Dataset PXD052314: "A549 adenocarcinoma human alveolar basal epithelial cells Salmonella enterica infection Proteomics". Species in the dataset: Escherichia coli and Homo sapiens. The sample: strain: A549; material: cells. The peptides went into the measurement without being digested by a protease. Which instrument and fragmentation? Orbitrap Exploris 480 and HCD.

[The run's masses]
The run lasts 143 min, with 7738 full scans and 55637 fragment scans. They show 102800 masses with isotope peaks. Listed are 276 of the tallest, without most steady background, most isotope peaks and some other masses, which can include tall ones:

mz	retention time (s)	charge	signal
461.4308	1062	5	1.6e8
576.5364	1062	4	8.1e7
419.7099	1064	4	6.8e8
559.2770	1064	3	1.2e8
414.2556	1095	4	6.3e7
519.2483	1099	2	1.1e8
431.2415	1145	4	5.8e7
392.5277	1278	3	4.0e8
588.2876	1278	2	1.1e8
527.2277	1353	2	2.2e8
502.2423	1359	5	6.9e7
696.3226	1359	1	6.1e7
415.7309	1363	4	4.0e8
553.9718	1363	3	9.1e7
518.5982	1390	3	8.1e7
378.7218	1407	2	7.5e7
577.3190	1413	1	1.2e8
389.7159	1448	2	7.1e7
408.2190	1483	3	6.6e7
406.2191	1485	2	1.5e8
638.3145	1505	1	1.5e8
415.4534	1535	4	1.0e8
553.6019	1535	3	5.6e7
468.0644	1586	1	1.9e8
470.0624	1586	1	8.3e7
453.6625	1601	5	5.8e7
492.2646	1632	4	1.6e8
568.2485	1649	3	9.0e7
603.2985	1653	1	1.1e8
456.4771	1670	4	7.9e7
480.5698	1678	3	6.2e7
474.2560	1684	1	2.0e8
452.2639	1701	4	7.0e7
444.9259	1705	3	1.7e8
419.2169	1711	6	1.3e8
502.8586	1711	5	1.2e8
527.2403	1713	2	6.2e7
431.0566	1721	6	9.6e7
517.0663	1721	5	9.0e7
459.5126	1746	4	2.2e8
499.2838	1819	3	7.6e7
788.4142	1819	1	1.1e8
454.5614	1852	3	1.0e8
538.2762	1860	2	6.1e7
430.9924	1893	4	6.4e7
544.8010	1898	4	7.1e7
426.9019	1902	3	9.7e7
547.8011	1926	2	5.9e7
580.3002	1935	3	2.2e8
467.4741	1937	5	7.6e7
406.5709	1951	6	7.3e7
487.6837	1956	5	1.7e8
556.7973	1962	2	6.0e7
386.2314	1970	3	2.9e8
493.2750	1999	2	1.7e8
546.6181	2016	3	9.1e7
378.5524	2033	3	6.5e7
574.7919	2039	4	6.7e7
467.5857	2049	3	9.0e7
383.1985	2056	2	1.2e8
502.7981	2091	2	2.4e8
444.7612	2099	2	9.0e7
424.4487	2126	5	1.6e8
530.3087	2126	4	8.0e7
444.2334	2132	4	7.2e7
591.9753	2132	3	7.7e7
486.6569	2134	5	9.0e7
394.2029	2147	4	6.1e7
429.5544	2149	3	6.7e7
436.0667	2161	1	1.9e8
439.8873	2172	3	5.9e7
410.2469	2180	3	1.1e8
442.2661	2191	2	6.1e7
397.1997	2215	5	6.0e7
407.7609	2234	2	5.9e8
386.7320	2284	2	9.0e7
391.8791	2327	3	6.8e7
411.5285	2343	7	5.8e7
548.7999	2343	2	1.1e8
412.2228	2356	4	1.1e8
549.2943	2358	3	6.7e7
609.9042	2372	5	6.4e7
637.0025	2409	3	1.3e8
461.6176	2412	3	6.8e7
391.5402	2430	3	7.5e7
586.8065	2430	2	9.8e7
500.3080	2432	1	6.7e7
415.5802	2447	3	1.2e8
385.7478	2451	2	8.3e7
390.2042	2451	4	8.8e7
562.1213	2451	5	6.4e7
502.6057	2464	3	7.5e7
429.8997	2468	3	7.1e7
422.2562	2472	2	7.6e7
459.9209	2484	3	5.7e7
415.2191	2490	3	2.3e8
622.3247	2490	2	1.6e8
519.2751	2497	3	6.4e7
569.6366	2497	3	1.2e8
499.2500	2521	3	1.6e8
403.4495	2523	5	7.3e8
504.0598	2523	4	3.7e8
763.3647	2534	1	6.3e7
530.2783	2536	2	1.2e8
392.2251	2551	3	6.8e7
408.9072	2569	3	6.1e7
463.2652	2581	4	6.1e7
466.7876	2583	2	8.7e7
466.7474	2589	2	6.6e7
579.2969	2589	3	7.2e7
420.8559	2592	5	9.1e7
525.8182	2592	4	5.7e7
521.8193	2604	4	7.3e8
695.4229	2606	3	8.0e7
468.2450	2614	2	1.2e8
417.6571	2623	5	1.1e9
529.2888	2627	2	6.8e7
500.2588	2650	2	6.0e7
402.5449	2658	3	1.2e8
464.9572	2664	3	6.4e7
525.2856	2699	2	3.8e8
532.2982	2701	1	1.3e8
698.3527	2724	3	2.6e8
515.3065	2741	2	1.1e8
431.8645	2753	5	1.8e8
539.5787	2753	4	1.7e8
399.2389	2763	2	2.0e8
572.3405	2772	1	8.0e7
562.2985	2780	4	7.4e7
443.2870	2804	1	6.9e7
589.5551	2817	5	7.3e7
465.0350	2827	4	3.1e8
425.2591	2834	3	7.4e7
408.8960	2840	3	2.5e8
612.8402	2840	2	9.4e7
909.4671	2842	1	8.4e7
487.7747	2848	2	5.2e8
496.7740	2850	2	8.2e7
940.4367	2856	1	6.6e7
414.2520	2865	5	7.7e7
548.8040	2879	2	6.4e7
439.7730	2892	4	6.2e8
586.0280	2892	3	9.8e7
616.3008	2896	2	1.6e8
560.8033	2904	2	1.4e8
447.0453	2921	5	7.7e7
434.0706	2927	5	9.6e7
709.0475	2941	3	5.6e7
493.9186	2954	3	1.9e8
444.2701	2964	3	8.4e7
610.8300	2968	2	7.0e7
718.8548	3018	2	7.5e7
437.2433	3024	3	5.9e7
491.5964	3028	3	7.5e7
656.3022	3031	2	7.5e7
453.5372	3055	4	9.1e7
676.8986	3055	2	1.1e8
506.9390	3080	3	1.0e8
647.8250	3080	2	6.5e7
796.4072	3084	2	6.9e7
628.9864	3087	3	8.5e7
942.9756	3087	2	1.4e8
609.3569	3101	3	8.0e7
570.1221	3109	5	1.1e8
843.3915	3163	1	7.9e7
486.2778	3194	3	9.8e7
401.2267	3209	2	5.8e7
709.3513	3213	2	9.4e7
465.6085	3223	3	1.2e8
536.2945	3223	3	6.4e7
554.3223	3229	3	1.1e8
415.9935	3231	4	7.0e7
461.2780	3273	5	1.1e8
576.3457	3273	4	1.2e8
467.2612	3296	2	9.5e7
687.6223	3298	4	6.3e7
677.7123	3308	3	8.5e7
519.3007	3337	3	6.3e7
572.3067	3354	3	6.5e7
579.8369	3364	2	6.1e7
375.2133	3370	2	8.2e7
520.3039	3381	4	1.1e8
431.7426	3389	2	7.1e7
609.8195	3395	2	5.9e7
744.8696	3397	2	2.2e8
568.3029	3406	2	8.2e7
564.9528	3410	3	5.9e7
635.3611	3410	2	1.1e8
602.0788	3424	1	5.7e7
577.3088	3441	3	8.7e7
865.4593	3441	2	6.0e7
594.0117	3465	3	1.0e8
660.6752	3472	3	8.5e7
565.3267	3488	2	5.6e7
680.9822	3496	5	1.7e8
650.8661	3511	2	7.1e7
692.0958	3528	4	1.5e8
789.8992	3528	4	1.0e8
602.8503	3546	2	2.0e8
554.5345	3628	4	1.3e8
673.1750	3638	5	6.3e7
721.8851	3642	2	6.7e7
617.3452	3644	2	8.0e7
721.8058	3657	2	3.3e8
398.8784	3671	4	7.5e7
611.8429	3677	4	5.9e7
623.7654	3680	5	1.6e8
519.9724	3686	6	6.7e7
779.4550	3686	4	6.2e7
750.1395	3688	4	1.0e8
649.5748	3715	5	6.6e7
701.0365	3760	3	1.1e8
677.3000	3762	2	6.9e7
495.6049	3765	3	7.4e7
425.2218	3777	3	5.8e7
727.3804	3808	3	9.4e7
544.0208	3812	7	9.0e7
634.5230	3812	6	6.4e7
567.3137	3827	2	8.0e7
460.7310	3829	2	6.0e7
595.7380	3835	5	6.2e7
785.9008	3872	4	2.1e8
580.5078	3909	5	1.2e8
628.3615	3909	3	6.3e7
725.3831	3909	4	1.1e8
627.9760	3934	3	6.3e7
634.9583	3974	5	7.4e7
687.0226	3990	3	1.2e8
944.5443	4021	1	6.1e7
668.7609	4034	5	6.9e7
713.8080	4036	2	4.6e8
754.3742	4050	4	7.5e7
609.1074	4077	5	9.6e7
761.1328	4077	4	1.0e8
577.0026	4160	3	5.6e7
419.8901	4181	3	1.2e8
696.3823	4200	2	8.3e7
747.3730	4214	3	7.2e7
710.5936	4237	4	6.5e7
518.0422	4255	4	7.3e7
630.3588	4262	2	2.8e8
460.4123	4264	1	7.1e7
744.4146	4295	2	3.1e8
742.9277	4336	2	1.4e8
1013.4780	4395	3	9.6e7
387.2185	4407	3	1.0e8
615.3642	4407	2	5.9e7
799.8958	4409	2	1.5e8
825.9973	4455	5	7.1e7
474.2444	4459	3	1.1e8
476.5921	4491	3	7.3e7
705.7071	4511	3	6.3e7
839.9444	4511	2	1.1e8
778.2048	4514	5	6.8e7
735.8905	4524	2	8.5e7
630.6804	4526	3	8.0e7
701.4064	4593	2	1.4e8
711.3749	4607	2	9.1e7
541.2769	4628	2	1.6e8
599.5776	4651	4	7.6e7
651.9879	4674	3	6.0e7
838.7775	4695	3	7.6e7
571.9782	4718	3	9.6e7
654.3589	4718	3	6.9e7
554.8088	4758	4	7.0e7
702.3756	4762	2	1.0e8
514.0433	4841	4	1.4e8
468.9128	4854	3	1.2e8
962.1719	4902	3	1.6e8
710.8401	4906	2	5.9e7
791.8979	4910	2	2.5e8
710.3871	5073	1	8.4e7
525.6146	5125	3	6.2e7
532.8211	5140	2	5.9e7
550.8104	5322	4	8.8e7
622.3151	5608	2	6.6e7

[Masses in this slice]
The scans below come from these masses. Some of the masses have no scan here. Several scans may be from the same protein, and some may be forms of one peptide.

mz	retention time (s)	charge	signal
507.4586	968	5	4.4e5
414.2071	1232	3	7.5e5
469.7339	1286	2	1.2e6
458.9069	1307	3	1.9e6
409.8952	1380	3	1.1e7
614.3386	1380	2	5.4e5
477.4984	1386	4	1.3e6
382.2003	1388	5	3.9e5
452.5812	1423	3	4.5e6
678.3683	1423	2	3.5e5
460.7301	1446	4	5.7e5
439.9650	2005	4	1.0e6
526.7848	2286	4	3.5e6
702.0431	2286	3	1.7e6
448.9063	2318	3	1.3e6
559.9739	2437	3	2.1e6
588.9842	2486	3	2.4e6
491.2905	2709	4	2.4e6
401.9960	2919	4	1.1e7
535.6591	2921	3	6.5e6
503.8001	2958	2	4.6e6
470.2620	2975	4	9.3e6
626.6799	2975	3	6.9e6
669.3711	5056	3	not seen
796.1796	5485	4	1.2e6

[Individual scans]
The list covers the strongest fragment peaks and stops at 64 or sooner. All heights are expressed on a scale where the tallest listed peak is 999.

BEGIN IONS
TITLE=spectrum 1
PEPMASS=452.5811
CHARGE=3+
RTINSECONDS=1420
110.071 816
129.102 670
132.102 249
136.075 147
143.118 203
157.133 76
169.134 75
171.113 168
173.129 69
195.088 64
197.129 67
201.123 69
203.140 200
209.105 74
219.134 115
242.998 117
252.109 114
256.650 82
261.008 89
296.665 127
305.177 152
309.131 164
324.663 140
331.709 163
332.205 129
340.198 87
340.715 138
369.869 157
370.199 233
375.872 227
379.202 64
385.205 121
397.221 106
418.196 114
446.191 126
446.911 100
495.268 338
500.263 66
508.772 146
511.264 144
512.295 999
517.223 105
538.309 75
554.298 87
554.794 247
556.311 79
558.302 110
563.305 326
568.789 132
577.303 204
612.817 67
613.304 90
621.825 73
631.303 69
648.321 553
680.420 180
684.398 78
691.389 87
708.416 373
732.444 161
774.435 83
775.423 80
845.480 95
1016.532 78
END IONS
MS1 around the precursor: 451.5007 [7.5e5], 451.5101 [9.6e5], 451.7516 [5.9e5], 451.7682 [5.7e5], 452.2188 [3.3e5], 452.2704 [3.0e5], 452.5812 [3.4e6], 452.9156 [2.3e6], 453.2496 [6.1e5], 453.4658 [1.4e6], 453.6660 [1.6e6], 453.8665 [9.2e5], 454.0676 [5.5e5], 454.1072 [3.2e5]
Shortlist:
1. QLRNPVHNGHAL (near certain, 98%)
Identified fragments: 110.071 Imm-H | 132.102 y1 | 169.134 internal PV-CO | 195.088 internal GH | 197.129 internal PV | 203.140 y2 | 209.105 internal HA | 252.109 internal HN | 256.650 b4 2+ | 296.665 b5-NH3 2+ | 305.177 b5 2+ | 309.131 internal HNG | 324.663 y6 2+ | 340.198 y3 | 397.221 y4 | 446.191 internal HNGH | 446.911 p-NH3 3+ | 495.268 b4-NH3 | 500.263 b9-NH3 2+ | 508.772 b9 2+ | 511.264 y5 | 512.295 b4 | 568.789 b10-NH3 2+ | 577.303 b10 2+ | 612.817 b11 2+ | 631.303 y6-NH3 | 648.321 y6 | 680.420 a6 | 691.389 b6-NH3 | 708.416 b6 | 845.480 b7 | 1016.532 b9

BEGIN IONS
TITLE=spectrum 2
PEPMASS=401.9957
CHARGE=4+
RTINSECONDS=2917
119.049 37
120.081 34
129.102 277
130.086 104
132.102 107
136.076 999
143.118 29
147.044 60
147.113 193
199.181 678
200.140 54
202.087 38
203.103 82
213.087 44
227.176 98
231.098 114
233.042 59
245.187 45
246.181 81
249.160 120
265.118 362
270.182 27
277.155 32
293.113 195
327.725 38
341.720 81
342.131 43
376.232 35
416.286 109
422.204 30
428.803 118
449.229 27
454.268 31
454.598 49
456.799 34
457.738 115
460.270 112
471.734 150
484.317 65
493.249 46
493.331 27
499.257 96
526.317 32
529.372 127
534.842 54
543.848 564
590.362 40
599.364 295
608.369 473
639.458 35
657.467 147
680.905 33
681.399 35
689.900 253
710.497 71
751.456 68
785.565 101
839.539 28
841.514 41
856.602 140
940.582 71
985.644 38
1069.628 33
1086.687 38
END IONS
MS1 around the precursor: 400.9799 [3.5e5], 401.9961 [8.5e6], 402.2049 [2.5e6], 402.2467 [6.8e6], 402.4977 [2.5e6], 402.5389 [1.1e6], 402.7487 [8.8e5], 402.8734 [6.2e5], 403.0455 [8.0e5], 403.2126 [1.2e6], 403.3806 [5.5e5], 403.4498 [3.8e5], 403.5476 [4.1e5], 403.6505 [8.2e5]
Shortlist:
1. LIYETEAKKIGLVK (near certain, 99%)
Identified fragments: 129.102 y1-H2O | 130.086 y1-NH3 | 136.076 Imm-Y | 147.113 y1 | 199.181 a2 | 200.140 internal AK | 203.103 internal ET-CO | 213.087 internal ET-H2O | 227.176 b2 | 231.098 internal ET | 246.181 y2 | 249.160 internal IY-CO | 265.118 internal YE-CO | 270.182 internal GLV | 277.155 internal IY | 293.113 internal YE | 416.286 y4 | 428.803 y8 2+ | 460.270 y12 3+ | 484.317 y9-H2O 2+ | 529.372 y5 | 534.842 y10-H2O 2+ | 543.848 y10 2+ | 599.364 y11-H2O 2+ | 608.369 y11 2+ | 657.467 y6 | 689.900 y12 2+ | 785.565 y7 | 856.602 y8 | 985.644 y9 | 1086.687 y10

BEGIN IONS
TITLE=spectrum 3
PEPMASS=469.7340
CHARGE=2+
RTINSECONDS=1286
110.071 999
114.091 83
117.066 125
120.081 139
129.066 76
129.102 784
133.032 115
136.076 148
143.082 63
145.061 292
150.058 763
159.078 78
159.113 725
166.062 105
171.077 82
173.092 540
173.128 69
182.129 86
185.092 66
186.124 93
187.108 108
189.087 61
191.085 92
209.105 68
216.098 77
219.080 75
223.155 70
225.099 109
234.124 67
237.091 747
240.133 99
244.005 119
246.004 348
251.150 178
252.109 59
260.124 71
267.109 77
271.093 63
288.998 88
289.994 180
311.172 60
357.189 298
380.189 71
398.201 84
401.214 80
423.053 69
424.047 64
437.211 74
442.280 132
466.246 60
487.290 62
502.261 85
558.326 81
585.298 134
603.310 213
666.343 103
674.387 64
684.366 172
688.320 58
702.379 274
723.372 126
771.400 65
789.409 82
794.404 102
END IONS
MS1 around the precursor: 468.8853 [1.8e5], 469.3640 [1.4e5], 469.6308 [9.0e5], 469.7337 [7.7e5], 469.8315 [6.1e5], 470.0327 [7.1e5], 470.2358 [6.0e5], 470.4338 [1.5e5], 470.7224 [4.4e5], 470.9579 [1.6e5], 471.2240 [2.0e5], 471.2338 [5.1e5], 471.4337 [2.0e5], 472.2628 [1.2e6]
Shortlist:
1. SGAGKTTVSM (near certain, 99%)
Identified fragments: 117.066 a2 | 145.061 b2 | 150.058 y1 | 216.098 b3 | 219.080 y2-H2O | 237.091 y2 | 401.214 b5 | 437.211 y4 | 502.261 b6 | 585.298 b7-H2O | 603.310 b7 | 674.387 a8 | 684.366 b8-H2O | 702.379 b8 | 723.372 y7 | 771.400 b9-H2O | 789.409 b9 | 794.404 y8

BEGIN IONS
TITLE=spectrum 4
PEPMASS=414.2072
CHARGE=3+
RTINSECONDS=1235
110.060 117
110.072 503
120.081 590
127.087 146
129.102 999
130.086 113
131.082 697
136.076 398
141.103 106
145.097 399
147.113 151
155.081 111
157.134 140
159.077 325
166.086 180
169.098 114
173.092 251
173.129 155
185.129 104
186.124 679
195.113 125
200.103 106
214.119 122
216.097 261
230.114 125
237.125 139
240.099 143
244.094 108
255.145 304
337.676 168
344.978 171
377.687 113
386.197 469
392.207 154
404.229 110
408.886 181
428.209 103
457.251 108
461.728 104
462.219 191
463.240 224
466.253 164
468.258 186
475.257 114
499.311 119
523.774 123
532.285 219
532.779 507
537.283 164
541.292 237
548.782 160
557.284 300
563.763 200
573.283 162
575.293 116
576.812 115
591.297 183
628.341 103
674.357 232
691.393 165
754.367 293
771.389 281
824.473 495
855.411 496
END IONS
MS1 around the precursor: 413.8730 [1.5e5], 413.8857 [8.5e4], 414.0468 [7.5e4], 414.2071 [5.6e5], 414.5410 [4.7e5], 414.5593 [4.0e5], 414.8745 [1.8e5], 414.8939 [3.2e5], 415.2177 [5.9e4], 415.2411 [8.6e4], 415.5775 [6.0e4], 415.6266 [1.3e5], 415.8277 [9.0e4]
Shortlist:
1. ATNVTYQAHHV (near certain, 99%)
Identified fragments: 110.072 Imm-H | 136.076 Imm-Y | 145.097 a2 | 155.081 b2-H2O | 173.092 b2 | 255.145 y2 | 377.687 y6 2+ | 386.197 b4 | 392.207 y3 | 428.209 y7 2+ | 463.240 y4 | 591.297 y5 | 754.367 y6 | 855.411 y7

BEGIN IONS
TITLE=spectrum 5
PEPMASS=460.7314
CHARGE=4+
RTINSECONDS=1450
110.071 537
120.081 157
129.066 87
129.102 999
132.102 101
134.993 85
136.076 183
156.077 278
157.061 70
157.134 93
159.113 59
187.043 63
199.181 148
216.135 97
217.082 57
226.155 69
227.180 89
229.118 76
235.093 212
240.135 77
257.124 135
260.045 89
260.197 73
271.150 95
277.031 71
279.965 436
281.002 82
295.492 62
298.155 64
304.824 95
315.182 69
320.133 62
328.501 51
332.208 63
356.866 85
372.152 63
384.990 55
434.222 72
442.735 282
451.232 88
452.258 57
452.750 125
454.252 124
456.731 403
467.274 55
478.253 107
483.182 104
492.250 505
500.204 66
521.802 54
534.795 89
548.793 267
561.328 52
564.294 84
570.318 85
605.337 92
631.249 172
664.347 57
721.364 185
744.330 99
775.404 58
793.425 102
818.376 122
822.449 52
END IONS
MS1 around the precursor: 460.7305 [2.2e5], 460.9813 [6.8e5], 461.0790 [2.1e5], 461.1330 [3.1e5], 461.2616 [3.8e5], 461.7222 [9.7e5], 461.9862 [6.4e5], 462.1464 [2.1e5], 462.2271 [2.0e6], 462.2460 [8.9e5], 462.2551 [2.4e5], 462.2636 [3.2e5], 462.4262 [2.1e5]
Shortlist:
1. RNPVHNGHALLMQDTH (near certain, 99%)
Identified fragments: 110.071 Imm-H | 129.066 y2 2+ | 156.077 y1 | 257.124 y2 | 271.150 b2 | 304.824 b8 3+ | 328.501 b9 3+ | 372.152 y3 | 456.731 b8 2+ | 467.274 b4 | 483.182 y4-NH3 | 492.250 b9 2+ | 500.204 y4 | 548.793 b10 2+ | 605.337 b11 2+ | 631.249 y5 | 744.330 y6 | 775.404 b7

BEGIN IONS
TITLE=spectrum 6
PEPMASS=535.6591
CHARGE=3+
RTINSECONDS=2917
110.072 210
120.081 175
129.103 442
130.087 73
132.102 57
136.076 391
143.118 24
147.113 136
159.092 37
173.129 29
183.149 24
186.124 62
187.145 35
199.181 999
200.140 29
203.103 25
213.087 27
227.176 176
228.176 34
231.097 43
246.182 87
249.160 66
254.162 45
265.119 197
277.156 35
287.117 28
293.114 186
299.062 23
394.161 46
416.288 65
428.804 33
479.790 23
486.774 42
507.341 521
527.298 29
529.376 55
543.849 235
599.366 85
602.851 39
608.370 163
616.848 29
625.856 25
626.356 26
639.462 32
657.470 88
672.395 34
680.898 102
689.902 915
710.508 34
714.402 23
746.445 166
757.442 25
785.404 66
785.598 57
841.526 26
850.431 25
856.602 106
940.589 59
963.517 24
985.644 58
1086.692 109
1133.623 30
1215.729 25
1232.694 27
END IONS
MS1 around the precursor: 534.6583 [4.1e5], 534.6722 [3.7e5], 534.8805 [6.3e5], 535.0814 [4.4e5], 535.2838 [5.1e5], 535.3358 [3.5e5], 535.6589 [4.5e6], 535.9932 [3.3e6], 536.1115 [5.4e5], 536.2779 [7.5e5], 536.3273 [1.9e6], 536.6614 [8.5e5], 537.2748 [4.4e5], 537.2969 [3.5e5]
The same neutral mass as scan 2, in a different charge state and at about the same time. Shared peaks include that scan's y6, y8, y8 2+, y9, y10, y10 2+, y11 2+ and y12 2+.
Shortlist:
1. LIYETEAKKIGLVK (near certain, 99%)
Identified fragments: 129.103 y1-H2O | 130.087 y1-NH3 | 136.076 Imm-Y | 147.113 y1 | 199.181 a2 | 200.140 internal AK | 203.103 internal ET-CO | 213.087 internal ET-H2O | 227.176 b2 | 231.097 internal ET | 246.182 y2 | 249.160 internal IY-CO | 265.119 internal YE-CO | 277.156 internal IY | 293.114 internal YE | 394.161 internal YET | 416.288 y4 | 428.804 y8 2+ | 529.376 y5 | 543.849 y10 2+ | 599.366 y11-H2O 2+ | 608.370 y11 2+ | 657.470 y6 | 680.898 y12-H2O 2+ | 689.902 y12 2+ | 746.445 y13 2+ | 856.602 y8 | 985.644 y9 | 1086.692 y10 | 1215.729 y11

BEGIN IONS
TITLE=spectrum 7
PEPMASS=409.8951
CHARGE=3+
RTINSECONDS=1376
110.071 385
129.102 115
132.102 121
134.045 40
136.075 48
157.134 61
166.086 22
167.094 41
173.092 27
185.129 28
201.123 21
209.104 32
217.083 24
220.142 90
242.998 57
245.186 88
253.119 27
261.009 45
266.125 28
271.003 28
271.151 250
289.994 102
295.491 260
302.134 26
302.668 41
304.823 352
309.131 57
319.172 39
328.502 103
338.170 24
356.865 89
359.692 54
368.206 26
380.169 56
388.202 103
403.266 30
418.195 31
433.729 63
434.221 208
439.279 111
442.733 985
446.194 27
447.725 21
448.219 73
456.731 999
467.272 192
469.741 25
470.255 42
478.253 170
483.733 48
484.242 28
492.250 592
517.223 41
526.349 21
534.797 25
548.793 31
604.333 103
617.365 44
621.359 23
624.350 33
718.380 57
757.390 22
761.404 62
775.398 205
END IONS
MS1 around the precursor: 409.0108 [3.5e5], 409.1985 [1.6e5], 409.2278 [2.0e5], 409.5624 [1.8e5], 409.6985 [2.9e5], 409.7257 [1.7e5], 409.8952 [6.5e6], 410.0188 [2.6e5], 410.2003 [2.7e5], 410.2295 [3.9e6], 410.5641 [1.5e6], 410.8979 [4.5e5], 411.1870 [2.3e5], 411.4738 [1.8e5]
Compared with scan 5, this peptide measures about 612.23 Da lighter. The peaks in common include that scan's b2, b4, b7, b8 2+, b9 2+ and b10 2+. Shifted by that mass: scan 5's y6 to 132.102 (y1 here).
Shortlist:
1. RNPVHNGHALL (near certain, 99%)
Identified fragments: 110.071 Imm-H | 132.102 y1 | 157.134 internal AL-CO | 185.129 internal AL | 209.104 internal HA | 245.186 y2 | 266.125 internal GHA | 271.151 b2 | 302.668 b5 2+ | 309.131 internal HNG | 359.692 b6 2+ | 368.206 b3 | 380.169 internal NGHA | 388.202 b7 2+ | 439.279 a4 | 447.725 b8-H2O 2+ | 448.219 b8-NH3 2+ | 456.731 b8 2+ | 467.272 b4 | 483.733 b9-NH3 2+ | 492.250 b9 2+ | 548.793 b10 2+ | 604.333 b5 | 624.350 y6 | 718.380 b6 | 757.390 b7-H2O | 761.404 y7 | 775.398 b7

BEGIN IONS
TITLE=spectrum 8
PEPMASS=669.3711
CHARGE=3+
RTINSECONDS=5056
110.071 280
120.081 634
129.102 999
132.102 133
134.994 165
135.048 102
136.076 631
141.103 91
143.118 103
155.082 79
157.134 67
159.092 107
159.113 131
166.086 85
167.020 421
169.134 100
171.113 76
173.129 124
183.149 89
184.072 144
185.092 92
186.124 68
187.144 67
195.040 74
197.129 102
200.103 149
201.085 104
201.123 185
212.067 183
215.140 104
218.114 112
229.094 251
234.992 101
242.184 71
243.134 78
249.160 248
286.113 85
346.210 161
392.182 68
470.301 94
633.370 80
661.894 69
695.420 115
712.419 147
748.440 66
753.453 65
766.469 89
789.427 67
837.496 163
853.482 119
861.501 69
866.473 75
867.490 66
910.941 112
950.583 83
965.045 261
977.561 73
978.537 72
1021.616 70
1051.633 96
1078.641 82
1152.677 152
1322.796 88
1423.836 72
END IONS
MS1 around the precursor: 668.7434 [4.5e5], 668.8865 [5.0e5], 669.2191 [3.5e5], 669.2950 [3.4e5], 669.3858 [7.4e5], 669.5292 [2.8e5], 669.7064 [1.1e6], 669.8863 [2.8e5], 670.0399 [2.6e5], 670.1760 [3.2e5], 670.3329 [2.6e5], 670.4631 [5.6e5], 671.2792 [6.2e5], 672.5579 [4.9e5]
Shortlist:
1. NNGPSLTGLTTIAAHLVKQA (near certain, 99%)
Identified fragments: 110.071 Imm-H | 200.103 y2-H2O | 201.085 y2-NH3 | 212.067 b2-NH3 | 218.114 y2 | 229.094 b2 | 286.113 b3 | 346.210 y3 | 661.894 y13 2+ | 695.420 y6 | 712.419 y14 2+ | 837.496 y8 | 950.583 y9 | 1051.633 y10 | 1152.677 y11 | 1322.796 y13 | 1423.836 y14

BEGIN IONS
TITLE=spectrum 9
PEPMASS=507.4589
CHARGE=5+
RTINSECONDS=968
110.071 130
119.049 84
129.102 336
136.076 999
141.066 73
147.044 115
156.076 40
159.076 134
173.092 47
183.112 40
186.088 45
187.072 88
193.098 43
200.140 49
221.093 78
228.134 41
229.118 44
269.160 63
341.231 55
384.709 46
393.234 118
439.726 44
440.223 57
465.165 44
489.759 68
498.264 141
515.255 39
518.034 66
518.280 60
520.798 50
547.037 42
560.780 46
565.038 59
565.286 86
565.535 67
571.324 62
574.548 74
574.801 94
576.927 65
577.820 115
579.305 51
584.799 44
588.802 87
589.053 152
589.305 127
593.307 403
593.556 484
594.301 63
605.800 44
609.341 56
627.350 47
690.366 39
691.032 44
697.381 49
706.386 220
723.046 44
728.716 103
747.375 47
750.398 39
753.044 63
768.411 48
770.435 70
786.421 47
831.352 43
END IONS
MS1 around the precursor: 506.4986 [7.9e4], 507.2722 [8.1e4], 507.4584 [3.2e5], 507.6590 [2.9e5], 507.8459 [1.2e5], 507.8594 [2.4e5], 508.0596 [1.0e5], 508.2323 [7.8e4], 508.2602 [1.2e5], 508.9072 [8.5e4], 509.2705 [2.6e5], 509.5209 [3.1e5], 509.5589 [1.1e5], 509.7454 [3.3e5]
Shortlist:
1. YGEDDKNATKGTVNTEEKRKHI (near certain, 99%)
Identified fragments: 110.071 Imm-H | 136.076 Imm-Y | 193.098 a2 | 221.093 b2 | 269.160 y2 | 341.231 y5 2+ | 465.165 b4 | 520.798 y8 2+ | 571.324 y15 3+ | 577.820 y9 2+ | 609.341 y16 3+ | 627.350 y10 2+ | 690.366 y18 3+ | 697.381 y12-H2O 2+ | 706.386 y12 2+ | 728.716 y19 3+ | 770.435 y13 2+

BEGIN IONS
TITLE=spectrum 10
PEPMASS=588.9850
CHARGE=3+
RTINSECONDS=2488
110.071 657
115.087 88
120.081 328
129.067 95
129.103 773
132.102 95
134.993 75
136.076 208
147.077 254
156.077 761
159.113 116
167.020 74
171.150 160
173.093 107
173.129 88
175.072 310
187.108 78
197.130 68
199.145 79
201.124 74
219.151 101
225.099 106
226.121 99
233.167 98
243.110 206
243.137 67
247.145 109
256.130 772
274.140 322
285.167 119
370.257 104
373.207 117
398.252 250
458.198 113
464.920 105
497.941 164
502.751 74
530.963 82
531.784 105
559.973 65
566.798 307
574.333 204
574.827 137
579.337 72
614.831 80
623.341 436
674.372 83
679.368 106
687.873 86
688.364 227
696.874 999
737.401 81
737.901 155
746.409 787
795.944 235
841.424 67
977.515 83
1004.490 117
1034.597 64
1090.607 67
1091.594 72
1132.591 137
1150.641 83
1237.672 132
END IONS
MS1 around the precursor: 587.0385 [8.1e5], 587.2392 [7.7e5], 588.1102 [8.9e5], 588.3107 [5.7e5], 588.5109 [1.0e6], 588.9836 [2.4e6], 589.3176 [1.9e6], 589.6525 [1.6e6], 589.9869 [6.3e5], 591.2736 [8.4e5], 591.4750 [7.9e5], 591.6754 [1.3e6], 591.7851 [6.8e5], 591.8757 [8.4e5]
Shortlist:
1. SSVVFIKNRLYTNSH (near certain, 99%)
Identified fragments: 110.071 Imm-H | 120.081 Imm-F | 136.076 Imm-Y | 147.077 a2 | 156.077 y1 | 159.113 internal SV-CO | 171.150 internal VV-CO | 175.072 b2 | 187.108 internal SV | 199.145 internal VV | 219.151 internal VF-CO | 225.099 y2-H2O | 243.110 y2 | 247.145 internal VF | 256.130 b3-H2O | 274.140 b3 | 373.207 b4 | 458.198 y4 | 497.941 y12 3+ | 502.751 y8 2+ | 530.963 y13 3+ | 559.973 y14 3+ | 566.798 y9 2+ | 614.831 y10-NH3 2+ | 623.341 y10 2+ | 687.873 y11-H2O 2+ | 688.364 y11-NH3 2+ | 696.874 y11 2+ | 737.401 y12-H2O 2+ | 737.901 y12-NH3 2+ | 746.409 y12 2+ | 795.944 y13 2+ | 1004.490 y8 | 1132.591 y9

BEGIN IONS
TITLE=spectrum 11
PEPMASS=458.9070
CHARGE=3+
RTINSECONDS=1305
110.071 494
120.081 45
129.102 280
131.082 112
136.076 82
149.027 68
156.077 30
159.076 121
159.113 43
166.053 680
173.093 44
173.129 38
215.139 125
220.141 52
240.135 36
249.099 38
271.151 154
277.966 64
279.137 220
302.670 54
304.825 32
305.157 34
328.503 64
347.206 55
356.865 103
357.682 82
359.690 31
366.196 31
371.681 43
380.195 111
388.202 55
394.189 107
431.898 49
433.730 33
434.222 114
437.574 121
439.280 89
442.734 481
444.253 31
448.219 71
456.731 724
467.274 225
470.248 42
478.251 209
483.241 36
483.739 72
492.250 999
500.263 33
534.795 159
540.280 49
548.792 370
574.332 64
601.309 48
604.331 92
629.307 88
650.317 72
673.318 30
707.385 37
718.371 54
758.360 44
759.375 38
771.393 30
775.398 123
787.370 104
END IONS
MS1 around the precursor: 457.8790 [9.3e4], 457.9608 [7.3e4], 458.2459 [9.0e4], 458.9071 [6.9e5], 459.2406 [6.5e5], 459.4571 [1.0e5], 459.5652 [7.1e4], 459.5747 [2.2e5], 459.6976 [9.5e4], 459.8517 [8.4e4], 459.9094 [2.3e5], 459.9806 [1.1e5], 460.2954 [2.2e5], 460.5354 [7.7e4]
Relative to scan 7, this peptide measures about 147.04 Da heavier. The peaks in common include that scan's b5 2+, b6, b6 2+, b7, b7 2+, b8 2+, b9 2+ and b10 2+. Moved by the same mass: scan 7's y1 to 279.137 (y2 here).
Shortlist:
1. RNPVHNGHALLM[Oxidation] (near certain, 99%)
Identified fragments: 110.071 Imm-H | 166.053 y1 | 215.139 y2-CH4SO | 271.151 b2 | 279.137 y2 | 302.670 b5 2+ | 359.690 b6 2+ | 388.202 b7 2+ | 437.574 p-CH4SO 3+ | 439.280 a4 | 448.219 b8-NH3 2+ | 456.731 b8 2+ | 467.274 b4 | 483.241 b9-H2O 2+ | 483.739 b9-NH3 2+ | 492.250 b9 2+ | 540.280 b10-NH3 2+ | 548.792 b10 2+ | 604.331 b5 | 707.385 y7-CH4SO | 718.371 b6 | 775.398 b7

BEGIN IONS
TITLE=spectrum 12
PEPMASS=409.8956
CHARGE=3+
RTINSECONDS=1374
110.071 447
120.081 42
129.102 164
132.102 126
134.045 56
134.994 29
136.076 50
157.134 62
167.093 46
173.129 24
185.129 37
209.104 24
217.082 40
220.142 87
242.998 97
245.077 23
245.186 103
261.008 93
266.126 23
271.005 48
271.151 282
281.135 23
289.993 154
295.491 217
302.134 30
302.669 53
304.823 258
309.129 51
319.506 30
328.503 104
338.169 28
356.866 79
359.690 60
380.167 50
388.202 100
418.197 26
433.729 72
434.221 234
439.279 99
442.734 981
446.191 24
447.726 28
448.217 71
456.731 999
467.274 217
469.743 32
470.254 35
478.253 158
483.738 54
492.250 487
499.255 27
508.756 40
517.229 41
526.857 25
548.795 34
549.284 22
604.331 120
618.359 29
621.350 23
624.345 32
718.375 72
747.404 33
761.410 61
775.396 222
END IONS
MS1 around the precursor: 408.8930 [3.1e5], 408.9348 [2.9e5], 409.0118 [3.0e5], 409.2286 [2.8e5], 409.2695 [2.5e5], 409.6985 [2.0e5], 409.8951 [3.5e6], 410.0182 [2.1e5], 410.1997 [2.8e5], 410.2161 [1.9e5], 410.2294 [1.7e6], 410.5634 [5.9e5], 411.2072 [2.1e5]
The same precursor as scan 7 and at about the same time. The peaks in common include that scan's b7 2+, b8 2+, b9 2+, b10 2+, y1, y2, y6 and y7.
Shortlist:
1. RNPVHNGHALL (near certain, 99%)
Identified fragments: 110.071 Imm-H | 132.102 y1 | 157.134 internal AL-CO | 185.129 internal AL | 209.104 internal HA | 245.186 y2 | 266.126 internal GHA | 271.151 b2 | 302.669 b5 2+ | 309.129 internal HNG | 359.690 b6 2+ | 380.167 internal NGHA | 388.202 b7 2+ | 439.279 a4 | 446.191 internal HNGH | 447.726 b8-H2O 2+ | 448.217 b8-NH3 2+ | 456.731 b8 2+ | 467.274 b4 | 483.738 b9-NH3 2+ | 492.250 b9 2+ | 548.795 b10 2+ | 604.331 b5 | 624.345 y6 | 718.375 b6 | 747.404 a7 | 761.410 y7 | 775.396 b7

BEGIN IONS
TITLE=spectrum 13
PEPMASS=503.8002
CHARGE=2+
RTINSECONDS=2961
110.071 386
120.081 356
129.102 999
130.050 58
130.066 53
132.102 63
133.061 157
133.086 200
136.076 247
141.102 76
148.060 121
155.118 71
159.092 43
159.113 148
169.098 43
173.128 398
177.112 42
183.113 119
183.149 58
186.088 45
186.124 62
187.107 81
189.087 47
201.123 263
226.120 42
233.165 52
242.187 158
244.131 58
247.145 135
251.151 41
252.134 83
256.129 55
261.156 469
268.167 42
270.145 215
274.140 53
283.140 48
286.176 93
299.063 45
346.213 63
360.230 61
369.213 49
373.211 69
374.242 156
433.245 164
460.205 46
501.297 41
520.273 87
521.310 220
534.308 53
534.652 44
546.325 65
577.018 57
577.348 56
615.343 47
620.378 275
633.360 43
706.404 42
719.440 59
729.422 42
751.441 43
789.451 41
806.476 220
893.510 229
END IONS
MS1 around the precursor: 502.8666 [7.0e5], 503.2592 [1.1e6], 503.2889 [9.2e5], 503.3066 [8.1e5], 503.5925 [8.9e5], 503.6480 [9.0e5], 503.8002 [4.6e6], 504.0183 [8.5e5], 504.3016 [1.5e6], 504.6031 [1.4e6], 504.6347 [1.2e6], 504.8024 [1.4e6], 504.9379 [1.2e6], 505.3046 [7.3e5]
Shortlist:
1. LSSVVFIKN (near certain, 99%)
Identified fragments: 120.081 Imm-F | 133.061 y1 | 159.113 internal SV-CO | 169.098 internal SV-H2O | 173.128 a2 | 183.113 b2-H2O | 187.107 internal SV | 201.123 b2 | 242.187 internal IK | 244.131 y2-NH3 | 247.145 internal VF | 256.129 internal SSV-H2O | 261.156 y2 | 268.167 internal SVV-H2O | 270.145 b3-H2O | 274.140 internal SSV | 286.176 internal SVV | 346.213 internal VVF | 360.230 y6 2+ | 369.213 b4-H2O | 373.211 internal SSVV | 374.242 y3 | 433.245 internal SVVF | 521.310 y4 | 620.378 y5 | 633.360 b6 | 719.440 y6 | 789.451 y7-NH3 | 806.476 y7 | 893.510 y8

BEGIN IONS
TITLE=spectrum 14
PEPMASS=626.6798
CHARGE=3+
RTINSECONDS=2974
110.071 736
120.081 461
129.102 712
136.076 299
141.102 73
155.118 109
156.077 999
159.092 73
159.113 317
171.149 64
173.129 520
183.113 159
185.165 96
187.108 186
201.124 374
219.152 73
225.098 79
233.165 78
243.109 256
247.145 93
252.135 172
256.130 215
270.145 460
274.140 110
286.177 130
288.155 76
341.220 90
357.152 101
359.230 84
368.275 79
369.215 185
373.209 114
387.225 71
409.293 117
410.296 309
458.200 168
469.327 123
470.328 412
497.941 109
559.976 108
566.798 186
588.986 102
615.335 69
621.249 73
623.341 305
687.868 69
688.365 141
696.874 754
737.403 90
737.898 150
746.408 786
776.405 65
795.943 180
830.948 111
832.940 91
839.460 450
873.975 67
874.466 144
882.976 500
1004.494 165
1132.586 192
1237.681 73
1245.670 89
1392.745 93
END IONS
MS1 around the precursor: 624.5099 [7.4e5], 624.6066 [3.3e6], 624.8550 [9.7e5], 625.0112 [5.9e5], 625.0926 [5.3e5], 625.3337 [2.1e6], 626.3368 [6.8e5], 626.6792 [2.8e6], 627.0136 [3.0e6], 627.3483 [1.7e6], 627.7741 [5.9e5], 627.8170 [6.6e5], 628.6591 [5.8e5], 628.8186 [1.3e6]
Compared with scan 10, the neutral mass is about 113.08 Da heavier. The peaks in common include scan 10's y8, y9, y9 2+, y10 2+, y11 2+, y12 2+, y13 2+ and y14 3+. Shifted by that mass: that scan's b2 to 288.155 (b3 here), b3 to 387.225 (b4 here).
Shortlist:
1. LSSVVFIKNRLYTNSH (near certain, 99%)
Identified fragments: 110.071 Imm-H | 120.081 Imm-F | 136.076 Imm-Y | 156.077 y1 | 159.113 internal SV-CO | 173.129 a2 | 183.113 b2-H2O | 187.108 internal SV | 201.124 b2 | 219.152 internal VF-CO | 225.098 y2-H2O | 243.109 y2 | 247.145 internal VF | 256.130 internal SSV-H2O | 270.145 b3-H2O | 274.140 internal SSV | 286.177 internal SVV | 288.155 b3 | 357.152 y3 | 359.230 a4 | 369.215 b4-H2O | 373.209 internal SSVV | 387.225 b4 | 458.200 y4 | 559.976 y14 3+ | 566.798 y9 2+ | 588.986 y15 3+ | 623.341 y10 2+ | 687.868 y11-H2O 2+ | 688.365 y11-NH3 2+ | 696.874 y11 2+ | 737.403 y12-H2O 2+ | 737.898 y12-NH3 2+ | 746.408 y12 2+ | 795.943 y13 2+ | 830.948 y14-NH3 2+ | 839.460 y14 2+ | 873.975 y15-H2O 2+ | 874.466 y15-NH3 2+ | 882.976 y15 2+ | 1004.494 y8 | 1132.586 y9 | 1245.670 y10 | 1392.745 y11

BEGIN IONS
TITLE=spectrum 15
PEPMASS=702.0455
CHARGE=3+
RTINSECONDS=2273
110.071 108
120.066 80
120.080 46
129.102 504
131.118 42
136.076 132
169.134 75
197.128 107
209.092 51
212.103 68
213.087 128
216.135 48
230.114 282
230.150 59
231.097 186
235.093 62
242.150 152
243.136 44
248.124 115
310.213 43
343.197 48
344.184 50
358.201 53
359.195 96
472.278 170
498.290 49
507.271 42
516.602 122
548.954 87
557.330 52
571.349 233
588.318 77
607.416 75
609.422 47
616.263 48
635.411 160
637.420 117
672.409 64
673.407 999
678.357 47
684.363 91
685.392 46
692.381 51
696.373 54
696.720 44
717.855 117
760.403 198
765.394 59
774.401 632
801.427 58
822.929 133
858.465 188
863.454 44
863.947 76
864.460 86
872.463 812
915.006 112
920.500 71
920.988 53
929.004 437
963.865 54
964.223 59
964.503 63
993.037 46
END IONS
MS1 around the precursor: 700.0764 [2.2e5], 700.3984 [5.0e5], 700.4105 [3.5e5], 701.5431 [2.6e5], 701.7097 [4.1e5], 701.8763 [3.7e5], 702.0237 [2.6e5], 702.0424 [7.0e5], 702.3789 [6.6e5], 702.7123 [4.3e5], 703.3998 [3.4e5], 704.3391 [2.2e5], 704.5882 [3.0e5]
Shortlist:
1. SKGNKYSAQGERQIPVLQT (near certain, 98%)
Identified fragments: 120.066 y1 | 136.076 Imm-Y | 169.134 internal PV-CO | 197.128 internal PV | 216.135 b2 | 230.114 y2-H2O | 231.097 y2-NH3 | 242.150 internal QI | 248.124 y2 | 310.213 internal IPV | 343.197 y3-H2O | 344.184 y3-NH3 | 557.330 y5 | 678.357 b6 | 696.373 p-NH3 3+ | 717.855 b13 2+ | 765.394 b7 | 774.401 b14 2+ | 822.929 b15 2+ | 863.454 b16-H2O 2+ | 863.947 b16-NH3 2+ | 872.463 b16 2+ | 920.500 b17-NH3 2+ | 929.004 b17 2+ | 993.037 b18 2+

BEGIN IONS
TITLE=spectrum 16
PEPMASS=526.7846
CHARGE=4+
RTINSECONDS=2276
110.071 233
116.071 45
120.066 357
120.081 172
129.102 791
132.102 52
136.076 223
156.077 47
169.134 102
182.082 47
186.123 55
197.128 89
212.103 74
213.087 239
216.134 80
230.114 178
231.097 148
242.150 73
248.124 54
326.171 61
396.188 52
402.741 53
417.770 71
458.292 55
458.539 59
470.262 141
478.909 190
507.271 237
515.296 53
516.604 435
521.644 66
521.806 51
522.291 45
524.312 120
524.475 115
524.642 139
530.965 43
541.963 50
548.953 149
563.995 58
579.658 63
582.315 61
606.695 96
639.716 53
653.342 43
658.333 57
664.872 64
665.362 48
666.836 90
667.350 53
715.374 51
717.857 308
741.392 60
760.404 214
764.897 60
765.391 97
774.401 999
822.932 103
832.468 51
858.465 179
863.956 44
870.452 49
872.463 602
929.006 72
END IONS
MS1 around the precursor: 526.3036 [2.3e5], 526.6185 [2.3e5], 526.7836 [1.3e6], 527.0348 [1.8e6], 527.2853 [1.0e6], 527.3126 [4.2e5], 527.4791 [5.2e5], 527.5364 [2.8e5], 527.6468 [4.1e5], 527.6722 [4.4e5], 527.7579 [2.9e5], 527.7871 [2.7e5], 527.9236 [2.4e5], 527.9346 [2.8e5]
Same neutral mass as scan 15, in a different charge state and at about the same time. The peaks in common include scan 15's b7, b13 2+, b14 2+, b15 2+, b16 2+, b17 2+, y1 and y2.
Shortlist:
1. SKGNKYSAQGERQIPVLQT (very likely, 95%)
Identified fragments: 120.066 y1 | 136.076 Imm-Y | 169.134 internal PV-CO | 186.123 internal KG | 197.128 internal PV | 216.134 b2 | 230.114 y2-H2O | 231.097 y2-NH3 | 242.150 internal QI | 248.124 y2 | 478.909 b13 3+ | 515.296 b5 | 516.604 b14 3+ | 548.953 b15 3+ | 717.857 b13 2+ | 765.391 b7 | 774.401 b14 2+ | 822.932 b15 2+ | 863.956 b16-NH3 2+ | 872.463 b16 2+ | 929.006 b17 2+

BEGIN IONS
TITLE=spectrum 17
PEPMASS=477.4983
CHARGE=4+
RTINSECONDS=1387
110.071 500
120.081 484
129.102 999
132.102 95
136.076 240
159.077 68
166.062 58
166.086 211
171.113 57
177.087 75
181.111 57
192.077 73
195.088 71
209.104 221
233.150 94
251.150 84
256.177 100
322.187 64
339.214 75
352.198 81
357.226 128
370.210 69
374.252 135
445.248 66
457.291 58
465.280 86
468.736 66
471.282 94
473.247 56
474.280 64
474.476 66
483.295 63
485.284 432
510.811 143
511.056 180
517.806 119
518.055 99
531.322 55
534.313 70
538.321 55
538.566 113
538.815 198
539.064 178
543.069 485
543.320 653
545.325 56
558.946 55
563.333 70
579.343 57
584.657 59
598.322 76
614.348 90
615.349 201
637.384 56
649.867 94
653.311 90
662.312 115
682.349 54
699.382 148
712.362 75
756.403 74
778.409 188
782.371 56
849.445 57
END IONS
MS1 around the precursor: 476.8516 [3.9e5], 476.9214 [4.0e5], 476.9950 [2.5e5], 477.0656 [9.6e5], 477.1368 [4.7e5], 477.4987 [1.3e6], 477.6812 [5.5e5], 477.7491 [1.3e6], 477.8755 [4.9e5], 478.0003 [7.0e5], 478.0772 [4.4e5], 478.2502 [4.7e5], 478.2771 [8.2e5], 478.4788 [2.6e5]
Shortlist:
1. RVTQVDGHSSKNDIHTL (near certain, 99%)
Identified fragments: 110.071 Imm-H | 120.081 b2-NH3 2+ | 132.102 y1 | 233.150 y2 | 256.177 b2 | 339.214 b3-H2O | 352.198 y3-H2O | 357.226 b3 | 370.210 y3 | 457.291 a4 | 465.280 y4-H2O | 473.247 p-NH3 4+ | 483.295 y4 | 485.284 b4 | 558.946 b15 3+ | 598.322 y5 | 653.311 y12-H2O 2+ | 682.349 b6-NH3 | 699.382 b6 | 712.362 y6 | 756.403 b7

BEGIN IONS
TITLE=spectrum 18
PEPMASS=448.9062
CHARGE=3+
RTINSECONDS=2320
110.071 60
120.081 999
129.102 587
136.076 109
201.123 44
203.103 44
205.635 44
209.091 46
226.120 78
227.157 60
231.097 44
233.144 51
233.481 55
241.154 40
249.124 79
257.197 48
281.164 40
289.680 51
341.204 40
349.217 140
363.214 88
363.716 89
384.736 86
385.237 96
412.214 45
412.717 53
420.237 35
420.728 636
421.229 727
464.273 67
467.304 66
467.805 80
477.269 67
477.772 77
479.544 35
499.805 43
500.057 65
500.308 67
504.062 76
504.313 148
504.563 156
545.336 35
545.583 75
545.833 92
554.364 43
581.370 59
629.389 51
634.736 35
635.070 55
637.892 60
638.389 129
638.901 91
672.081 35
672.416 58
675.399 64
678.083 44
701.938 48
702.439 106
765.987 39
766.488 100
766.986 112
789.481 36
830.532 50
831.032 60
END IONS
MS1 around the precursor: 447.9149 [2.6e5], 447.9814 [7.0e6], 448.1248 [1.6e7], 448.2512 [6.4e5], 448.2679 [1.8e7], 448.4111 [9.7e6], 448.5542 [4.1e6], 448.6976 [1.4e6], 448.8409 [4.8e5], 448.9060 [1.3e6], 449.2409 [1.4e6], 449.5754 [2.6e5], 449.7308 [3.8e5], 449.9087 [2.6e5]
Shortlist:
1. LTEYYKSLEKA (toss-up, 60%)
Identified fragments: 136.076 Imm-Y | 201.123 y2-NH3 | 675.399 y6

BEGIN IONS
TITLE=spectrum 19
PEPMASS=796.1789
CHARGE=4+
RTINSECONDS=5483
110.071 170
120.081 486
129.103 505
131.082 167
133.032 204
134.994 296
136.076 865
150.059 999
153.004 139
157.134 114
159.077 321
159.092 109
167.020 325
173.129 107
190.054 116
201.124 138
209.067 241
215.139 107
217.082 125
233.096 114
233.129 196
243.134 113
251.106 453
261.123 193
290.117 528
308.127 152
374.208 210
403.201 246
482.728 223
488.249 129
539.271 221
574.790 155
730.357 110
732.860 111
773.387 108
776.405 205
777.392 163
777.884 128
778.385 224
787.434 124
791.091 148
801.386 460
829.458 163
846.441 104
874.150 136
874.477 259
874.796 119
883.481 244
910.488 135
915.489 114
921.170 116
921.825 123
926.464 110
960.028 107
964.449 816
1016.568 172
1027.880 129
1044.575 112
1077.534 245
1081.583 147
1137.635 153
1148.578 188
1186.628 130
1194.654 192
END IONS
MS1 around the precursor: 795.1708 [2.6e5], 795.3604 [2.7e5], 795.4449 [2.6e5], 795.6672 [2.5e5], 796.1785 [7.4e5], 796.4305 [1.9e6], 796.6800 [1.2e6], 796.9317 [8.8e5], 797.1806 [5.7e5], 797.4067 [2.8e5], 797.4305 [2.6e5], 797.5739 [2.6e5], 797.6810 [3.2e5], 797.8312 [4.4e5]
Shortlist: no confident match

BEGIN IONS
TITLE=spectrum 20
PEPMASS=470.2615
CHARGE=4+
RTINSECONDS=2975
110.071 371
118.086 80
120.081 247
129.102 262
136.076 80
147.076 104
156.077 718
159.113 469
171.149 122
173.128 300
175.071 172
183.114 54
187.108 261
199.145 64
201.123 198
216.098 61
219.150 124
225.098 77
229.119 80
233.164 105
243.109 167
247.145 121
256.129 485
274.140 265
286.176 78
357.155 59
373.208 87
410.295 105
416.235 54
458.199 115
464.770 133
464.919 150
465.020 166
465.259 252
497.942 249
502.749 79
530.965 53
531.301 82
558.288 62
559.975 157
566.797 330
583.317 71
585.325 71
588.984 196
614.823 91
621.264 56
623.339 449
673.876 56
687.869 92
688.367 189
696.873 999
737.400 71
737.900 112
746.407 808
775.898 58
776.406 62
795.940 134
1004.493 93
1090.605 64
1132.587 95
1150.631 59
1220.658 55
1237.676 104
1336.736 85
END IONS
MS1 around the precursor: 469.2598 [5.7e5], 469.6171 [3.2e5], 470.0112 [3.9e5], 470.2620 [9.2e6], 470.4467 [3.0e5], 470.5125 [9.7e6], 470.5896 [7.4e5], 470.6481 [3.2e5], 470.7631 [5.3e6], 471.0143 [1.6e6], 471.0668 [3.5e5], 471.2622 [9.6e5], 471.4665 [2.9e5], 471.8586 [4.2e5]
The same neutral mass as scan 14, at another charge and at about the same time. Recurring here: scan 14's y9, y9 2+, y10 2+, y11 2+, y12 2+, y13 2+, y14 3+ and y15 3+.
Shortlist:
1. LSSVVFIKNRLYTNSH (near certain, 99%)
Identified fragments: 110.071 Imm-H | 120.081 Imm-F | 136.076 Imm-Y | 147.076 internal SS-CO | 156.077 y1 | 159.113 internal SV-CO | 171.149 internal VV-CO | 173.128 a2 | 175.071 internal SS | 183.114 b2-H2O | 187.108 internal SV | 199.145 internal VV | 201.123 b2 | 216.098 internal TN | 219.150 internal VF-CO | 225.098 y2-H2O | 243.109 y2 | 247.145 internal VF | 256.129 internal SSV-H2O | 274.140 internal SSV | 286.176 internal SVV | 357.155 y3 | 373.208 internal SSVV | 458.199 y4 | 464.919 y11 3+ | 497.942 y12 3+ | 502.749 y8 2+ | 530.965 y13 3+ | 531.301 y13 3+ isotope | 558.288 y9-NH3 2+ | 559.975 y14 3+ | 566.797 y9 2+ | 588.984 y15 3+ | 614.823 y10-NH3 2+ | 621.264 y5 | 623.339 y10 2+ | 687.869 y11-H2O 2+ | 688.367 y11-NH3 2+ | 696.873 y11 2+ | 737.400 y12-H2O 2+ | 737.900 y12-NH3 2+ | 746.407 y12 2+ | 795.940 y13 2+ | 1004.493 y8 | 1132.587 y9

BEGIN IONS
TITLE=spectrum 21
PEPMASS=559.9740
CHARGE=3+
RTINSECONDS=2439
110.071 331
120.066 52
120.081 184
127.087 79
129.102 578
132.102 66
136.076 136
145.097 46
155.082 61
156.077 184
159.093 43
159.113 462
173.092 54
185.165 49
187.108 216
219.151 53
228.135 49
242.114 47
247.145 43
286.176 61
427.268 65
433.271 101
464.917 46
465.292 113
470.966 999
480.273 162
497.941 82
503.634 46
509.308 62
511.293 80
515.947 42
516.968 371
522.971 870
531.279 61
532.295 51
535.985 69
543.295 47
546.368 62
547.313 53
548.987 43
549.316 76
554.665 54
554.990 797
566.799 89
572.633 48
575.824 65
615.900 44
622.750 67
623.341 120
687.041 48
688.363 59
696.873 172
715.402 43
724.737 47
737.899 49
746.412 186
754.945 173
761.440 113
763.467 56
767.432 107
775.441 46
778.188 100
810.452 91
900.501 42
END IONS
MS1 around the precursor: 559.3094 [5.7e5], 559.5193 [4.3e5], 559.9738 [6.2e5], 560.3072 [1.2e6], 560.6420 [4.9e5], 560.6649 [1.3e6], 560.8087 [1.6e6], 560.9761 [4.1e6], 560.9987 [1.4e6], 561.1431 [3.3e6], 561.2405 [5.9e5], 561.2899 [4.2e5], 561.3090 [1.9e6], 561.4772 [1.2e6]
Compared with scan 10, this peptide measures about 87.03 Da lighter. Recurring here: that scan's y1, y9 2+, y10 2+, y11 2+, y12 2+ and y12 3+. Shifted by that mass: that scan's b3 to 187.108 (b2 here), b4 to 286.176 (b3 here).
Shortlist:
1. SVVFIKNRLYTNSH (very likely, 90%)
Identified fragments: 110.071 Imm-H | 120.081 Imm-F | 136.076 Imm-Y | 156.077 y1 | 159.113 a2 | 187.108 b2 | 286.176 b3 | 464.917 y11 3+ | 497.941 y12 3+ | 566.799 y9 2+ | 623.341 y10 2+ | 688.363 y11-NH3 2+ | 696.873 y11 2+ | 737.899 y12-NH3 2+ | 746.412 y12 2+

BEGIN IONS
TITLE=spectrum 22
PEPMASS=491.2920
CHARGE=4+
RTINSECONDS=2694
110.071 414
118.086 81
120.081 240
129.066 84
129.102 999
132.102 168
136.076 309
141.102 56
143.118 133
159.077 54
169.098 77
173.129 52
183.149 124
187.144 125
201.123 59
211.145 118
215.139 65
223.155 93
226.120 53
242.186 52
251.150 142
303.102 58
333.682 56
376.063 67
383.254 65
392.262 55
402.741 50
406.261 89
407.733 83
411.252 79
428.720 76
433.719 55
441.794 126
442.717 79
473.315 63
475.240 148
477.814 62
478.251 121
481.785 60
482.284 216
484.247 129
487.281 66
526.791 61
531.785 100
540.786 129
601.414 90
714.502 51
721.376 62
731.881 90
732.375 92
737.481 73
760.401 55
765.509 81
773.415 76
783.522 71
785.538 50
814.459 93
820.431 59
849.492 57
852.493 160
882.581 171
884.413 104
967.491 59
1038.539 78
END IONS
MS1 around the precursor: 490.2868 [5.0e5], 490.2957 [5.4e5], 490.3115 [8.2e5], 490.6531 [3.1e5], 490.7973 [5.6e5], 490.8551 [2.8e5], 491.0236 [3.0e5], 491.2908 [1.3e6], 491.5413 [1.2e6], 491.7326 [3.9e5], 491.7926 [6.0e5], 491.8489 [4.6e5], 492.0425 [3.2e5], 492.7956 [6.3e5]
Shortlist:
1. HLAKTDAETLPALKINKV (near certain, 99%)
Identified fragments: 110.071 Imm-H | 118.086 y1 | 223.155 a2 | 251.150 b2 | 333.682 b6 2+ | 433.719 b8 2+ | 441.794 y8 2+ | 473.315 y4 | 475.240 b9-H2O 2+ | 484.247 b9 2+ | 531.785 b10-H2O 2+ | 540.786 b10 2+ | 601.414 y5 | 785.538 y7 | 882.581 y8 | 967.491 b9

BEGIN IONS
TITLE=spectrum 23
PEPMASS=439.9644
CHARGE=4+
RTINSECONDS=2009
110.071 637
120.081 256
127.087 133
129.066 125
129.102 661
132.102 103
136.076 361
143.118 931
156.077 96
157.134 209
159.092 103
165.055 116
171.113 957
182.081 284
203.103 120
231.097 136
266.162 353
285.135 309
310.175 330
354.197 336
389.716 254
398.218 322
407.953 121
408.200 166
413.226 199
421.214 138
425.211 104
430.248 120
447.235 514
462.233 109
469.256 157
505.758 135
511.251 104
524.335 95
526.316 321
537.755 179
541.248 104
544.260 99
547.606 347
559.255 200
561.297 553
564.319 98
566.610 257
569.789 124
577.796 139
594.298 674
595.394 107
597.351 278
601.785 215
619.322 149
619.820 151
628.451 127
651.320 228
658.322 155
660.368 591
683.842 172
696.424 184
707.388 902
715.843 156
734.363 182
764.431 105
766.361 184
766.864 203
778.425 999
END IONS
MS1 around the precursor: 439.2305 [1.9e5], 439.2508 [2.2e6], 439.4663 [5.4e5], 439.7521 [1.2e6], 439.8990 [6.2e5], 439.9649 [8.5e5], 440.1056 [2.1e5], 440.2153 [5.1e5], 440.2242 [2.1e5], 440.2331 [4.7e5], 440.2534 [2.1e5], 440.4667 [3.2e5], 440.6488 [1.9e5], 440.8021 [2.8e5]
Shortlist:
1. AGPTEVQWHCRARM[Oxidation]V (very likely, 90%)
Identified fragments: 110.071 Imm-H | 129.066 b2 | 159.092 Imm-W | 407.953 y13 4+ | 408.200 y13 4+ isotope | 505.758 y8-CH4SO 2+ | 511.251 y12 3+ | 537.755 y8 2+ | 569.789 y9-CH4SO 2+ | 601.785 y9 2+ | 619.322 y10-CH4SO 2+ | 619.820 y10-CH4SO 2+ isotope | 651.320 y10 2+ | 683.842 y11-CH4SO 2+ | 715.843 y11 2+ | 734.363 y12-CH4SO 2+ | 766.361 y12 2+ | 766.864 y12 2+ isotope

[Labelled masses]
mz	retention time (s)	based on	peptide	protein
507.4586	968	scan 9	YGEDDKNATKGTVNTEEKRKHI	RBM25
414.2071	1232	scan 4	ATNVTYQAHHV	PAPSS1
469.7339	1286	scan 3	SGAGKTTVSM	PAPSS1
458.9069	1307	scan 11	RNPVHNGHALLM[Oxidation]	PAPSS1 (or a close relative)
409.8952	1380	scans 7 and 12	RNPVHNGHALL	PAPSS1 (or a close relative)
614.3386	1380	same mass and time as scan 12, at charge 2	RNPVHNGHALL	PAPSS1 (or a close relative)
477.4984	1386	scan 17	RVTQVDGHSSKNDIHTL	EEF1E1
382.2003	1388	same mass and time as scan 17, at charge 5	RVTQVDGHSSKNDIHTL	EEF1E1
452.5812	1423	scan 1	QLRNPVHNGHAL	PAPSS1 (or a close relative)
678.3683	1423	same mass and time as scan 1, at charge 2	QLRNPVHNGHAL	PAPSS1 (or a close relative)
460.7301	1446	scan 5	RNPVHNGHALLMQDTH	PAPSS1
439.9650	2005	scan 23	AGPTEVQWHCRARM[Oxidation]V	PAPSS1
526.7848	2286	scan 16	SKGNKYSAQGERQIPVLQT	EEF1E1
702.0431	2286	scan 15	SKGNKYSAQGERQIPVLQT	EEF1E1
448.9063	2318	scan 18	LTEYYKSLEKA (uncertain)	PAPSS1, if the peptide is right
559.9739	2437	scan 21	SVVFIKNRLYTNSH	EEF1E1
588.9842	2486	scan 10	SSVVFIKNRLYTNSH	EEF1E1
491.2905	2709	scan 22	HLAKTDAETLPALKINKV	PAPSS1
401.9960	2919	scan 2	LIYETEAKKIGLVK	RBM25
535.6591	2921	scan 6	LIYETEAKKIGLVK	RBM25
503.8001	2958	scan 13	LSSVVFIKN	EEF1E1
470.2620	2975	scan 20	LSSVVFIKNRLYTNSH	EEF1E1
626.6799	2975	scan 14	LSSVVFIKNRLYTNSH	EEF1E1
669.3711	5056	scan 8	NNGPSLTGLTTIAAHLVKQA	EEF1E1
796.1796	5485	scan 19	unassigned	-

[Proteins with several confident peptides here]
- Scans 1, 3, 4, 5, 7, 11, 12, 22 and 23: 8 peptides of Bifunctional 3'-phosphoadenosine 5'-phosphosulfate synthase 1 (PAPSS1, O43252). These scans cover residues 25-35, 61-70, 245-262, 419-436 and 498-512 of its 624 residues. 3 of the peptides could also come from a close relative. Scan 18 may belong here too.
- Scans 2, 6 and 9: 2 peptides of RNA-binding protein 25 (RBM25, P49756). These scans cover residues 717-738 and 830-843 of its 843 residues.
- Scans 8, 10, 13, 14, 15, 16, 17, 20 and 21: 7 peptides of Eukaryotic translation elongation factor 1 epsilon-1 (EEF1E1, O43324). These scans cover residues 17-55, 78-94 and 159-174 of its 174 residues.